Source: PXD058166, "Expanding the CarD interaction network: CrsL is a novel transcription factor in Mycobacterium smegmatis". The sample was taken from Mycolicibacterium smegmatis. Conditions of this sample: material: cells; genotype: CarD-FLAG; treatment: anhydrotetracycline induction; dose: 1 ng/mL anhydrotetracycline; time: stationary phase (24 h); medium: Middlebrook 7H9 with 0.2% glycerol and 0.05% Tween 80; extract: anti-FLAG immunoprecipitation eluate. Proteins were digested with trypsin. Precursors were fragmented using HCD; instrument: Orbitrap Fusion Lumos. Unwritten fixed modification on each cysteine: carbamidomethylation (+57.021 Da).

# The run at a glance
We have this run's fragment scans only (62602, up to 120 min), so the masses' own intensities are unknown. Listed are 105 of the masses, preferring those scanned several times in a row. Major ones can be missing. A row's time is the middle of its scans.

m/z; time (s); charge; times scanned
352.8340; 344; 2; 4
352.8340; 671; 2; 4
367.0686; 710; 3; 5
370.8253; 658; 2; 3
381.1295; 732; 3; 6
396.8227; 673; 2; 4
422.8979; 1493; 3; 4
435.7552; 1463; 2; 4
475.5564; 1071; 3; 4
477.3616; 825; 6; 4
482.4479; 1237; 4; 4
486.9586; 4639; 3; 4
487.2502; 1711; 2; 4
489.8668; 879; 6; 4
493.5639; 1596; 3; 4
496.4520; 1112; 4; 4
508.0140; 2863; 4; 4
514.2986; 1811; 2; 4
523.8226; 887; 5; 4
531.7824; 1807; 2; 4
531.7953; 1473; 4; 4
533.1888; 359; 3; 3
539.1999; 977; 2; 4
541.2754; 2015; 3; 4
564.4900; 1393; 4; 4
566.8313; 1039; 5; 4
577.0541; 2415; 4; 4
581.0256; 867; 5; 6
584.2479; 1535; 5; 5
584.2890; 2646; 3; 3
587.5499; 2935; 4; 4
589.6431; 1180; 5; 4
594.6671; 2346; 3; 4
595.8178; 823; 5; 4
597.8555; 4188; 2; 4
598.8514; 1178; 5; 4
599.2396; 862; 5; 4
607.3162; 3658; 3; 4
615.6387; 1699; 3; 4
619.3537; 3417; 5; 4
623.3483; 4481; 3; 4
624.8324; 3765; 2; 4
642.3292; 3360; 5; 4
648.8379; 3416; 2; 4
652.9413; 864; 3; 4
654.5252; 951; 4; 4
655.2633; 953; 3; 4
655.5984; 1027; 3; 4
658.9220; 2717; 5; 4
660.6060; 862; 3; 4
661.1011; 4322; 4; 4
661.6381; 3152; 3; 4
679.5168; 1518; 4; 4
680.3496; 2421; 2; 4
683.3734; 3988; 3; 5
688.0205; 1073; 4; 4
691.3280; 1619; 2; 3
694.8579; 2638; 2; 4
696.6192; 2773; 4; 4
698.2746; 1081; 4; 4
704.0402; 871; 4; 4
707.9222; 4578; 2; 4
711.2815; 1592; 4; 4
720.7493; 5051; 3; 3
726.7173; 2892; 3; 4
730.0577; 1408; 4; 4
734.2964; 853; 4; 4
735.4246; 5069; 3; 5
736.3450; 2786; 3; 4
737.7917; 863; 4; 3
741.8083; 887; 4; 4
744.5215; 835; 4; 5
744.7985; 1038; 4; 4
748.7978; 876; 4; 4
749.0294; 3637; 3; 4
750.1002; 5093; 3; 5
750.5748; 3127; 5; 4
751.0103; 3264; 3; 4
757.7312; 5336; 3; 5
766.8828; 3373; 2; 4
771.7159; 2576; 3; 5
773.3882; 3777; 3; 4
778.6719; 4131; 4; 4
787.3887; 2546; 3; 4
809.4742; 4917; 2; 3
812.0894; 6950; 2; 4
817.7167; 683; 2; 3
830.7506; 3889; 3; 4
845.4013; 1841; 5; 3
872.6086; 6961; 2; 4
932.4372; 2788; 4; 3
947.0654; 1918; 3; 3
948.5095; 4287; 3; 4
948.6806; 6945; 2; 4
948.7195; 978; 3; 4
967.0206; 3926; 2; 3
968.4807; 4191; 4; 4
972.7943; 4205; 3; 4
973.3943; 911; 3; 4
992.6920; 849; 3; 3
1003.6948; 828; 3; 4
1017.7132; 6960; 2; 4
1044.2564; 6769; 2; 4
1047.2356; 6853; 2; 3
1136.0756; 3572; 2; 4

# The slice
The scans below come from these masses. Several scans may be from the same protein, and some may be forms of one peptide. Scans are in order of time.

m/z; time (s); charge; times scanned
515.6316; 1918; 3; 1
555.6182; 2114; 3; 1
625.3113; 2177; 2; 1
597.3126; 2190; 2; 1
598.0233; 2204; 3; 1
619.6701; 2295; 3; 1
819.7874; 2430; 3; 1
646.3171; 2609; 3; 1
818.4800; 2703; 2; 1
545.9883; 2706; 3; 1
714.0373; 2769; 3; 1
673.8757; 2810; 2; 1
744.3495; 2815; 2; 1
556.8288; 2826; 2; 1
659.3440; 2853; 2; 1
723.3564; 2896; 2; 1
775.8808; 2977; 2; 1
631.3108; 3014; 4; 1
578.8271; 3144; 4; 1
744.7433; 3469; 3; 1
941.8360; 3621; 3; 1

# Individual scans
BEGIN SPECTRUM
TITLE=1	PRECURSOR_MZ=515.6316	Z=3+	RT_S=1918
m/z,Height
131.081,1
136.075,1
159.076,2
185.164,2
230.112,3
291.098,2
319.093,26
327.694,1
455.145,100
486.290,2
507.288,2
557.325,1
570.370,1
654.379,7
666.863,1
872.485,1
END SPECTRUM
Ranked matches: {"LVGYVTGAVDPVKAR": 0.60, "none of these": 0.40}
Protein: Non-ribosomal peptide synthetase (mps1, Q3L892), if the peptide is right
Ion assignments: 570.370: y5, 507.288: y10²⁺, 666.863: y13²⁺, 185.164: a2, 136.075: immonium Y

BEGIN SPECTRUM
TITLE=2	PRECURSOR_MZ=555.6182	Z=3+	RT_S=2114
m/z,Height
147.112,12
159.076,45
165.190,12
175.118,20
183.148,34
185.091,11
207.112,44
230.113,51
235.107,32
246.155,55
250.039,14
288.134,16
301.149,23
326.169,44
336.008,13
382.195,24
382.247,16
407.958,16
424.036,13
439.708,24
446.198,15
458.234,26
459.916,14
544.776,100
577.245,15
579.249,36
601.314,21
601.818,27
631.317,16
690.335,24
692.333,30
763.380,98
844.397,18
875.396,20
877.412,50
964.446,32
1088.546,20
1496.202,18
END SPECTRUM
Ranked matches: {"TGAAYLPIDPAHPDAR": 0.99}
Protein: Non-ribosomal peptide synthetase (mps1, Q3L892)
Ion assignments: 175.118: y1, 246.155: y2, 458.234: y4, 763.380: y7, 382.195: y7²⁺, 439.708: y8²⁺, 1088.546: y10, 544.776: y10²⁺, 601.314: y11²⁺, 159.076: b2, 230.113: b3, 301.149: b4, 446.198: b5-H2O, 207.112: int. AY-CO, 235.107: int. AY, 326.169: int. PID, 631.317: int. PIDPAH, 601.818: y11²⁺ 13C

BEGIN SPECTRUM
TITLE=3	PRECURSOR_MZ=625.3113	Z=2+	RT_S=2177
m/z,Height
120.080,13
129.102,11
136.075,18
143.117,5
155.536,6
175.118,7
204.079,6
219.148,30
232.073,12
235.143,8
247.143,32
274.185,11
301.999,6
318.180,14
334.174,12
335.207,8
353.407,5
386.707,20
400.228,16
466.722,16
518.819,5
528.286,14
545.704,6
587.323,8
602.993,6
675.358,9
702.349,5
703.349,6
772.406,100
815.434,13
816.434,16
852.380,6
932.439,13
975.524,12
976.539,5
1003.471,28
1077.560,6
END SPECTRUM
Ranked matches: {"FVACPFGAPGAR": 0.99}
Protein: Non-ribosomal peptide synthetase (mps1, Q3L892)
Ion assignments: 175.118: y1, 400.228: y4, 528.286: y6, 675.358: y7, 772.406: y8, 386.707: y8²⁺, 932.439: y9, 466.722: y9²⁺, 1003.471: y10, 247.143: b2, 318.180: b3, 219.148: a2, 204.079: int. AC-CO, 232.073: int. AC, 120.080: immonium F
Likely interfering peptide: AVYVLDGQNLR, 2+, precursor 624.34. Ions: 334.174: b3, 587.323: y5, 702.349: y6, 815.434: y7, 1077.560: y9

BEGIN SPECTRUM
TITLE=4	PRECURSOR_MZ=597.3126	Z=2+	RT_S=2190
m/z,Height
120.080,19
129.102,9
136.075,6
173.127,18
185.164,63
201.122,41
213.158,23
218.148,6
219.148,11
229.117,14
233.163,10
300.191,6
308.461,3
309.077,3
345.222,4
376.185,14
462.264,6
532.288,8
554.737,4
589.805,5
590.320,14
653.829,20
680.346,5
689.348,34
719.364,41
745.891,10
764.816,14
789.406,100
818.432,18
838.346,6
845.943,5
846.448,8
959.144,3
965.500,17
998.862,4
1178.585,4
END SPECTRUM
Ranked matches: {"DIFVEQTVSR": 0.99}
Protein: Non-ribosomal peptide synthetase (mps1, Q3L892)
Ion assignments: 462.264: y4, 590.320: y5, 719.364: y6, 818.432: y7, 965.500: y8, 229.117: b2, 376.185: b3, 201.122: a2, 120.080: immonium F

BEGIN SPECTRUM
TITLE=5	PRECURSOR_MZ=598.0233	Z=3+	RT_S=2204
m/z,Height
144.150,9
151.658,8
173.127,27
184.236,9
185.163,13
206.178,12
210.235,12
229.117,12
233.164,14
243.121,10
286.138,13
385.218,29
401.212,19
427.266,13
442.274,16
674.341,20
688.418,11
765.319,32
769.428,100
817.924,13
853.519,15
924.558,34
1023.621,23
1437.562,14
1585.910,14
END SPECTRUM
Ranked matches: {"RVLIVGSAGAVPGALAGQR": 0.60, "none of these": 0.40}
Protein: Metallo-beta-lactamase superfamily protein (MSMEG_6071, A0R555), if the peptide is right
Ion assignments: 769.428: y8, 385.218: y8²⁺, 853.519: b9, 427.266: b9²⁺, 924.558: b10, 1023.621: b11, 233.164: b4-NH3²⁺

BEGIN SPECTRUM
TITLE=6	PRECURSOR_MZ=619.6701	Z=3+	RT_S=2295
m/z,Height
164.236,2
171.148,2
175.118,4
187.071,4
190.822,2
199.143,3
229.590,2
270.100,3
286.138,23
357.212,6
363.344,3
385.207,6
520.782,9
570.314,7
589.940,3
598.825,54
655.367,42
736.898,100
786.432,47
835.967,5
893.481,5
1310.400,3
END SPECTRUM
Ranked matches: {"ADVVYLGVGQLGRQPER": 0.99}
Protein: Metallo-beta-lactamase superfamily protein (MSMEG_6071, A0R555)
Ion assignments: 175.118: y1, 520.782: y9²⁺, 570.314: y10²⁺, 598.825: y11²⁺, 655.367: y12²⁺, 736.898: y13²⁺, 786.432: y14²⁺, 835.967: y15²⁺, 893.481: y16²⁺, 187.071: b2, 286.138: b3, 385.207: b4, 357.212: a4, 171.148: int. VV-CO, 199.143: int. VV

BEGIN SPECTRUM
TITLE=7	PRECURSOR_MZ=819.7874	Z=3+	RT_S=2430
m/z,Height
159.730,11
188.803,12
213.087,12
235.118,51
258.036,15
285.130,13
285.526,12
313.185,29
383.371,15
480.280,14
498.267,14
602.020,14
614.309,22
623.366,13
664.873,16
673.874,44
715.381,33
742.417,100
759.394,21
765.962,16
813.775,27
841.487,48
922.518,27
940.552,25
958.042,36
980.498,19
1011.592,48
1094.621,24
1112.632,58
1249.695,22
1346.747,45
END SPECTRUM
Ranked matches: {"[+42.0106]-STPSKAPTVSIPHTAVVPAAGLGTR": 0.90}
Protein: UTP--glucose-1-phosphate uridylyltransferase (galU, I7G7R7)
Ion assignments: 742.417: y8, 841.487: y9, 940.552: y10, 1011.592: y11, 1112.632: y12, 1249.695: y13, 1346.747: y14, 673.874: y14²⁺, 922.518: y19²⁺, 958.042: y20²⁺, 614.309: b6, 759.394: b15²⁺, 1094.621: y12-H2O, 664.873: y14-H2O²⁺, 213.087: b2-H2O, 980.498: b10-H2O, 813.775: parent-H2O³⁺, 235.118: int. PH, 313.185: int. PSK

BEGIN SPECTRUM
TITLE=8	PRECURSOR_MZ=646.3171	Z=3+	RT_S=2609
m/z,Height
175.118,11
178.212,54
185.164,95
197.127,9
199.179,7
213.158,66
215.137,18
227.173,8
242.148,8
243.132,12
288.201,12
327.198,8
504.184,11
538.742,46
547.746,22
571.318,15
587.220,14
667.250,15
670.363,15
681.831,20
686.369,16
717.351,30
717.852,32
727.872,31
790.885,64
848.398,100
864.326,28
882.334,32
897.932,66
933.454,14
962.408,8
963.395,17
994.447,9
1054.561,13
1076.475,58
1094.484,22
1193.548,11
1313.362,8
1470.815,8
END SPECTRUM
Ranked matches: {"AAVDFALERDDYGPELR": 0.99}
Protein: UTP--glucose-1-phosphate uridylyltransferase (galU, I7G7R7)
Ion assignments: 175.118: y1, 288.201: y2, 571.318: y5, 681.831: y11²⁺, 717.351: y12²⁺, 790.885: y13²⁺, 848.398: y14²⁺, 897.932: y15²⁺, 933.454: y16²⁺, 242.148: b3, 717.852: y12²⁺ 13C

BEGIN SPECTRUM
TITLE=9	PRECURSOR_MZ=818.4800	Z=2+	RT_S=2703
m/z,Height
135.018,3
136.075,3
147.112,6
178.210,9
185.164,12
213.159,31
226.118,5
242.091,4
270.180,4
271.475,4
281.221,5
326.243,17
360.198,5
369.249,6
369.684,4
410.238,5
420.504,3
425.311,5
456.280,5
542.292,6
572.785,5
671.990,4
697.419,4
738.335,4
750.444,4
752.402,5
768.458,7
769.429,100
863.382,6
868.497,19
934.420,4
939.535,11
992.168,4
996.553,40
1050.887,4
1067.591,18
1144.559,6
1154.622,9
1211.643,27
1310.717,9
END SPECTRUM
Ranked matches: {"VLIVGSAGAVPGALAGQR": 0.99}
Protein: Metallo-beta-lactamase superfamily protein (MSMEG_6071, A0R555)
Ion assignments: 360.198: y3, 769.429: y8, 868.497: y9, 939.535: y10, 996.553: y11, 1067.591: y12, 1154.622: y13, 1211.643: y14, 1310.717: y15, 213.159: b2, 326.243: b3, 425.311: b4, 697.419: b8, 768.458: b9, 752.402: y8-NH3, 750.444: b9-H2O, 185.164: a2, 226.118: int. PGA, 270.180: int. IVG, 410.238: int. PGALA

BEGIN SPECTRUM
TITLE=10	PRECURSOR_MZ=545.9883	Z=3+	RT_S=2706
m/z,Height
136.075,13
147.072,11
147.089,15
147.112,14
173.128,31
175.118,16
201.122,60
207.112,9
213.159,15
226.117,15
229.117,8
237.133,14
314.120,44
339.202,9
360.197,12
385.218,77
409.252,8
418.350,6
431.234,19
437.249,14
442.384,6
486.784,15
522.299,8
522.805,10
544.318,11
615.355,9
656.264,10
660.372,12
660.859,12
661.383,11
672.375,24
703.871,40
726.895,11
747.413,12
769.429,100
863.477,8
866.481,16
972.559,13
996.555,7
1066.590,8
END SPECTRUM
The same neutral mass as scan 9, in a different charge state and at about the same time. Recurring here: that scan's b2, y3, y8 and y11.
Ranked matches: {"VLIVGSAGAVPGALAGQR": 0.99}
Protein: Metallo-beta-lactamase superfamily protein (MSMEG_6071, A0R555)
Ion assignments: 175.118: y1, 360.197: y3, 431.234: y4, 544.318: y5, 615.355: y6, 672.375: y7, 769.429: y8, 385.218: y8²⁺, 996.555: y11, 213.159: b2, 226.117: int. PGA, 339.202: int. PGAL

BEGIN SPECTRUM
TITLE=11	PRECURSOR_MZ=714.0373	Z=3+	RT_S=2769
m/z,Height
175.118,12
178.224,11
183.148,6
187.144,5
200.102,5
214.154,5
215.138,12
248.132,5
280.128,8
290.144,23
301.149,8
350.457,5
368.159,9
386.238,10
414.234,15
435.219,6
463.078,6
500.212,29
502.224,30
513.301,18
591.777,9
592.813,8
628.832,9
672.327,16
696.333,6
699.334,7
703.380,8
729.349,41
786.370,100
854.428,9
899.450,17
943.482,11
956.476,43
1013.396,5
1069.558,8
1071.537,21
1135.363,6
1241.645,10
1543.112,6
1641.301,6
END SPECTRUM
Ranked matches: {"TGAALVGGSSAAQIGIGGGLPDDR": 0.99}
Protein: Metallo-beta-lactamase superfamily protein (MSMEG_6071, A0R555)
Ion assignments: 175.118: y1, 290.144: y2, 502.224: y4, 672.327: y6, 729.349: y7, 786.370: y8, 899.450: y9, 956.476: y10, 1069.558: y11, 301.149: b4, 414.234: b5, 513.301: b6, 943.482: b12, 1071.537: b13, 1241.645: b15, 854.428: b11-H2O, 386.238: a5, 200.102: int. AQ

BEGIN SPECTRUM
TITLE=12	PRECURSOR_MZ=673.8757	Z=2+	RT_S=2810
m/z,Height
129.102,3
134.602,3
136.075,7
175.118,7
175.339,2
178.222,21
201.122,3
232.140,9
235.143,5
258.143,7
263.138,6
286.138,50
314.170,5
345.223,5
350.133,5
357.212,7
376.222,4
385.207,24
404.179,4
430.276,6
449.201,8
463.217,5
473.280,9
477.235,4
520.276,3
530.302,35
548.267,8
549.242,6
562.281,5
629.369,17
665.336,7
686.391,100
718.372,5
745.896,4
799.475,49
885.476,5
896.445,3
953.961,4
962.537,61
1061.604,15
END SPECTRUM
Against scan 6, the neutral mass is about 510.25 Da lighter. Recurring here: scan 6's b3, b4 and y1.
Ranked matches: {"ADVVYLGVGQLGR": 0.99}
Protein: Metallo-beta-lactamase superfamily protein (MSMEG_6071, A0R555)
Ion assignments: 175.118: y1, 232.140: y2, 345.223: y3, 473.280: y4, 530.302: y5, 629.369: y6, 686.391: y7, 799.475: y8, 962.537: y9, 1061.604: y10, 286.138: b3, 385.207: b4, 548.267: b5, 718.372: b7, 258.143: a3, 357.212: a4, 520.276: a5, 235.143: int. VY-CO, 263.138: int. VY, 314.170: int. DVV, 376.222: int. VYL, 477.235: int. DVVY, 136.075: immonium Y

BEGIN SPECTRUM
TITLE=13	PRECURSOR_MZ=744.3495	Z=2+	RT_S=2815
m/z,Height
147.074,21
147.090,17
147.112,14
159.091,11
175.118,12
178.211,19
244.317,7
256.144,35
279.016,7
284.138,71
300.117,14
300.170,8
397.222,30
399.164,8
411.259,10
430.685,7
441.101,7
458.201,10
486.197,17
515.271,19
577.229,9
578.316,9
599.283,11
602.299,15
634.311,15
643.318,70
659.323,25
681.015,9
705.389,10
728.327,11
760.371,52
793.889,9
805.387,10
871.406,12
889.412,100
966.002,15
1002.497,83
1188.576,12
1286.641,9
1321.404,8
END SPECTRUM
Ranked matches: {"SDPWIETGSGPWR": 0.99}
Protein: Metallo-beta-lactamase superfamily protein (MSMEG_6071, A0R555)
Ion assignments: 175.118: y1, 515.271: y4, 602.299: y5, 659.323: y6, 760.371: y7, 889.412: y8, 1002.497: y9, 1188.576: y10, 643.318: y11²⁺, 300.117: b3, 486.197: b4, 599.283: b5, 728.327: b6, 871.406: y8-H2O, 634.311: y11-H2O²⁺, 458.201: a4, 256.144: int. PW-CO, 284.138: int. PW, 300.170: int. WI, 397.222: int. PWI, 399.164: int. DPW, 159.091: immonium W

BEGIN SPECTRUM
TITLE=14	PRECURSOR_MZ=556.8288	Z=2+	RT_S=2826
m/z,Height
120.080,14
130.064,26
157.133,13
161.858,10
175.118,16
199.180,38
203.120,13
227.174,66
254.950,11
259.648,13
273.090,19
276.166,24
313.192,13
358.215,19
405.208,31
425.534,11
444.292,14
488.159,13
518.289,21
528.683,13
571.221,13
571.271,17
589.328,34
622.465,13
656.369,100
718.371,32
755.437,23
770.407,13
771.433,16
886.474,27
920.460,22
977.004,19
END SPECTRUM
Ranked matches: {"LLMVPDAVVR": 0.99}
Protein: Non-ribosomal peptide synthetase (mps1, Q3L892)
Ion assignments: 175.118: y1, 444.292: y4, 656.369: y6, 755.437: y7, 886.474: y8, 227.174: b2, 358.215: b3, 199.180: a2
Likely interfering peptide: M[+15.9949]IFKVGDTVVYPHHGAALIEAIETR, 5+, precursor 557.50. Ions: 276.166: y2, 405.208: y3, 518.289: y4, 589.328: y5, 718.371: y6

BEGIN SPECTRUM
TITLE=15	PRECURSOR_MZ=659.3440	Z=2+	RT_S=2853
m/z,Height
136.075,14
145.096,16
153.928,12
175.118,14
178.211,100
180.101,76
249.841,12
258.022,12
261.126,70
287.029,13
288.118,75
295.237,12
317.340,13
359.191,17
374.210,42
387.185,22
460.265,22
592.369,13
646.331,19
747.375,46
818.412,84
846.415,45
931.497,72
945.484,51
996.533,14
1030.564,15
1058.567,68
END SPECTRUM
Ranked matches: {"TADVLATADVWR": 0.99}
Protein: Non-ribosomal peptide synthetase (mps1, Q3L892)
Ion assignments: 175.118: y1, 460.265: y3, 646.331: y5, 747.375: y6, 818.412: y7, 931.497: y8, 1030.564: y9, 288.118: b3, 387.185: b4, 145.096: a2, 359.191: a4
Likely interfering peptide: LM[+15.9949]LVDVDADALK, 2+, precursor 659.85. Ions: 261.126: b2, 374.210: b3, 846.415: y8, 945.484: y9, 1058.567: y10

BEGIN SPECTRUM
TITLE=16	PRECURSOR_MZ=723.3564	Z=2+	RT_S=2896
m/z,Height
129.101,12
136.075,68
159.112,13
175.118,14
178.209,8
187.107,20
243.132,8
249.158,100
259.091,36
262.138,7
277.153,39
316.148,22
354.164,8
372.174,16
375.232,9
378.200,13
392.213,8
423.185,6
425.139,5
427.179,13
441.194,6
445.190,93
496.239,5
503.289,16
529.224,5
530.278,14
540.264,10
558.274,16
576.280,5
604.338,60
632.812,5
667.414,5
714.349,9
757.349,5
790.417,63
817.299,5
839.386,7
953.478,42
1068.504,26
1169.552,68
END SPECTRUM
Ranked matches: {"YLTDYWTQTVR": 0.99}
Protein: Metallo-beta-lactamase superfamily protein (MSMEG_6071, A0R555)
Ion assignments: 175.118: y1, 375.232: y3, 503.289: y4, 604.338: y5, 790.417: y6, 953.478: y7, 1068.504: y8, 1169.552: y9, 277.153: b2, 378.200: b3, 576.280: y9-H2O²⁺, 632.812: y10-H2O²⁺, 249.158: a2, 714.349: parent-H2O²⁺, 136.075: immonium Y

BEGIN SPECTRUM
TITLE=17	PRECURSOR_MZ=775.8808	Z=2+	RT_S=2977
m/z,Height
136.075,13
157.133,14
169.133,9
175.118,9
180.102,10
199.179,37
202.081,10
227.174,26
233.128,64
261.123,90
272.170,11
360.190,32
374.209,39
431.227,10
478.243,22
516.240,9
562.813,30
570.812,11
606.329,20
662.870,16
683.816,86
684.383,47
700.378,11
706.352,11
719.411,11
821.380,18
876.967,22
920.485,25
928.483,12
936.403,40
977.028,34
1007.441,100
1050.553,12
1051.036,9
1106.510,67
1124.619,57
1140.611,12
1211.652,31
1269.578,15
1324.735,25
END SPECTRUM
Ranked matches: {"ALPYVADDLDATMR": 0.99}
Protein: Metallo-beta-lactamase superfamily protein (MSMEG_6071, A0R555)
Ion assignments: 175.118: y1, 478.243: y4, 706.352: y6, 821.380: y7, 936.403: y8, 1007.441: y9, 1106.510: y10, 1269.578: y11, 683.816: y12²⁺, 157.133: a2, 360.190: int. PYV, 431.227: int. PYVA, 136.075: immonium Y
Likely interfering peptide: ILM[+15.9949]LSSNNILSPASGKPLAMPR, 3+, precursor 776.09. Ions: 227.174: b2, 272.170: y2, 374.209: b3, 684.383: y6, 1124.619: y11, 1211.652: y12, 1324.735: y13

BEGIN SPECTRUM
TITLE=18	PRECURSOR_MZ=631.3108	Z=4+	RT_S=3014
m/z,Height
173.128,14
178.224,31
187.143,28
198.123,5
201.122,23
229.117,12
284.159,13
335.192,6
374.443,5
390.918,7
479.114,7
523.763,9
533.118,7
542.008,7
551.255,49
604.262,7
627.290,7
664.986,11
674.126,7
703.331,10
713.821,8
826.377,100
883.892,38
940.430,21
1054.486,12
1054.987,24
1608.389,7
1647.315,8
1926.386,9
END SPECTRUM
Ranked matches: {"LSTIDLLDPQEHDRLDEWGNR": 0.90}
Protein: Non-ribosomal peptide synthetase (mps1, Q3L892)
Ion assignments: 713.821: y11²⁺, 826.377: y13²⁺, 551.255: y13³⁺, 883.892: y14²⁺, 940.430: y15²⁺, 627.290: y15³⁺, 664.986: y16³⁺, 1054.486: y17²⁺, 703.331: y17³⁺, 201.122: b2, 284.159: b3-H2O, 173.128: a2, 229.117: int. ID, 1054.987: y17²⁺ 13C

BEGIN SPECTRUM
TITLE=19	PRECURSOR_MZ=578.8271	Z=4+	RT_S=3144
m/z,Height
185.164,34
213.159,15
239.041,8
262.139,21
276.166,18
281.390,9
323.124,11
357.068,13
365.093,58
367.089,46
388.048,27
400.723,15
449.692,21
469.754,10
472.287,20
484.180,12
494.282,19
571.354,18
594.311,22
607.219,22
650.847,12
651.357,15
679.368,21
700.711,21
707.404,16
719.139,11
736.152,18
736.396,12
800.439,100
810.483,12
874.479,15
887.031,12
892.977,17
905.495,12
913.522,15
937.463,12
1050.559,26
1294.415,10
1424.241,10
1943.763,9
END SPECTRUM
Ranked matches: {"VLTTLAAHDGVALHLPTLWQR": 0.60, "none of these": 0.40}
Protein: Metallo-beta-lactamase superfamily protein (MSMEG_6071, A0R555), if the peptide is right
Ion assignments: 800.439: y6, 400.723: y6²⁺, 913.522: y7, 892.977: y16²⁺, 1050.559: y19²⁺, 700.711: y19³⁺, 213.159: b2, 185.164: a2

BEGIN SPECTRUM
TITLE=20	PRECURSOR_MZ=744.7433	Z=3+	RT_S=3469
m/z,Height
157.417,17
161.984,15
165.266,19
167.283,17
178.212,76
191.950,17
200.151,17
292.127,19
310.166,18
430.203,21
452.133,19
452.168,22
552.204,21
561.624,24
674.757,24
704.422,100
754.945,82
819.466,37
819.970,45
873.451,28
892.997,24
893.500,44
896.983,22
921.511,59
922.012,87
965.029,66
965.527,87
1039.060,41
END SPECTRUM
Ranked matches: {"GVFSGFETPTLVGTPGLALGRR": 0.90}
Protein: Non-ribosomal peptide synthetase (mps1, Q3L892)
Ion assignments: 704.422: y14²⁺, 754.945: y15²⁺, 819.466: y16²⁺, 892.997: y17²⁺, 921.511: y18²⁺, 965.029: y19²⁺, 430.203: b5-H2O, 292.127: int. FSG, 819.970: y16²⁺ 13C, 893.500: y17²⁺ 13C, 922.012: y18²⁺ 13C, 965.527: y19²⁺ 13C

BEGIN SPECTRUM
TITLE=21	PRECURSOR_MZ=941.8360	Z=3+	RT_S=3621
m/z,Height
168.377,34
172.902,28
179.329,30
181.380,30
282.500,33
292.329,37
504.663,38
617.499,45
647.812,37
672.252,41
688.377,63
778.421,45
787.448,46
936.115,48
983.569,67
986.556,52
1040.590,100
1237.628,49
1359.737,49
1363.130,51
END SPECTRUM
Ranked matches: {"LAQVVTLADGESGVADTGVGPVVATPIMR": 0.60, "none of these": 0.40}
Protein: Non-ribosomal peptide synthetase (mps1, Q3L892), if the peptide is right
Ion assignments: 688.377: y6, 787.448: y7, 983.569: y9, 1040.590: y10

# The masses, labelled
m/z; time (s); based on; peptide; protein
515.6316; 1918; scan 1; LVGYVTGAVDPVKAR (uncertain); mps1, if the peptide is right
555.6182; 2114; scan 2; TGAAYLPIDPAHPDAR; mps1
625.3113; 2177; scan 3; FVACPFGAPGAR; mps1
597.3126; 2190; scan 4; DIFVEQTVSR; mps1
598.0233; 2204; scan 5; RVLIVGSAGAVPGALAGQR (uncertain); Metallo-beta-lactamase superfamily protein (A0R555), if the peptide is right
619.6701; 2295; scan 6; ADVVYLGVGQLGRQPER; Metallo-beta-lactamase superfamily protein (A0R555)
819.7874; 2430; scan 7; [+42.0106]-STPSKAPTVSIPHTAVVPAAGLGTR; galU
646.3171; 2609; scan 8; AAVDFALERDDYGPELR; galU
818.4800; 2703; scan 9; VLIVGSAGAVPGALAGQR; Metallo-beta-lactamase superfamily protein (A0R555)
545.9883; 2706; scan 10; VLIVGSAGAVPGALAGQR; Metallo-beta-lactamase superfamily protein (A0R555)
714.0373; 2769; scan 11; TGAALVGGSSAAQIGIGGGLPDDR; Metallo-beta-lactamase superfamily protein (A0R555)
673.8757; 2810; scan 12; ADVVYLGVGQLGR; Metallo-beta-lactamase superfamily protein (A0R555)
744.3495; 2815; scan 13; SDPWIETGSGPWR; Metallo-beta-lactamase superfamily protein (A0R555)
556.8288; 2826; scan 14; LLMVPDAVVR; mps1
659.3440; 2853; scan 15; TADVLATADVWR; mps1
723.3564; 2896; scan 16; YLTDYWTQTVR; Metallo-beta-lactamase superfamily protein (A0R555)
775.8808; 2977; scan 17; ALPYVADDLDATMR; Metallo-beta-lactamase superfamily protein (A0R555)
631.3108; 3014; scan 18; LSTIDLLDPQEHDRLDEWGNR; mps1
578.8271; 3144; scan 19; VLTTLAAHDGVALHLPTLWQR (uncertain); Metallo-beta-lactamase superfamily protein (A0R555), if the peptide is right
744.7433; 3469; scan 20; GVFSGFETPTLVGTPGLALGRR; mps1
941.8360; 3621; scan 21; LAQVVTLADGESGVADTGVGPVVATPIMR (uncertain); mps1, if the peptide is right

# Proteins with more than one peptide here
- Scans 2, 3, 4, 14, 15, 18 and 20: 7 peptides of Non-ribosomal peptide synthetase (mps1, Q3L892). These scans cover residues 1925-1945, 2029-2044, 2163-2172, 2322-2333, 2516-2525, 2716-2727 and 3204-3225 of its 3431 residues. Scans 1 and 21 may belong here too.
- Scans 6, 9, 10, 11, 12, 13, 16 and 17: 7 peptides of Metallo-beta-lactamase superfamily protein (MSMEG_6071, A0R555). These scans cover residues 108-131, 197-242, 267-280 and 302-314 of its 314 residues. Scans 5 and 19 may belong here too.
- Scans 7 and 8: 2 peptides of UTP--glucose-1-phosphate uridylyltransferase (galU, I7G7R7). These scans cover residues 2-26 and 279-295 of its 307 residues.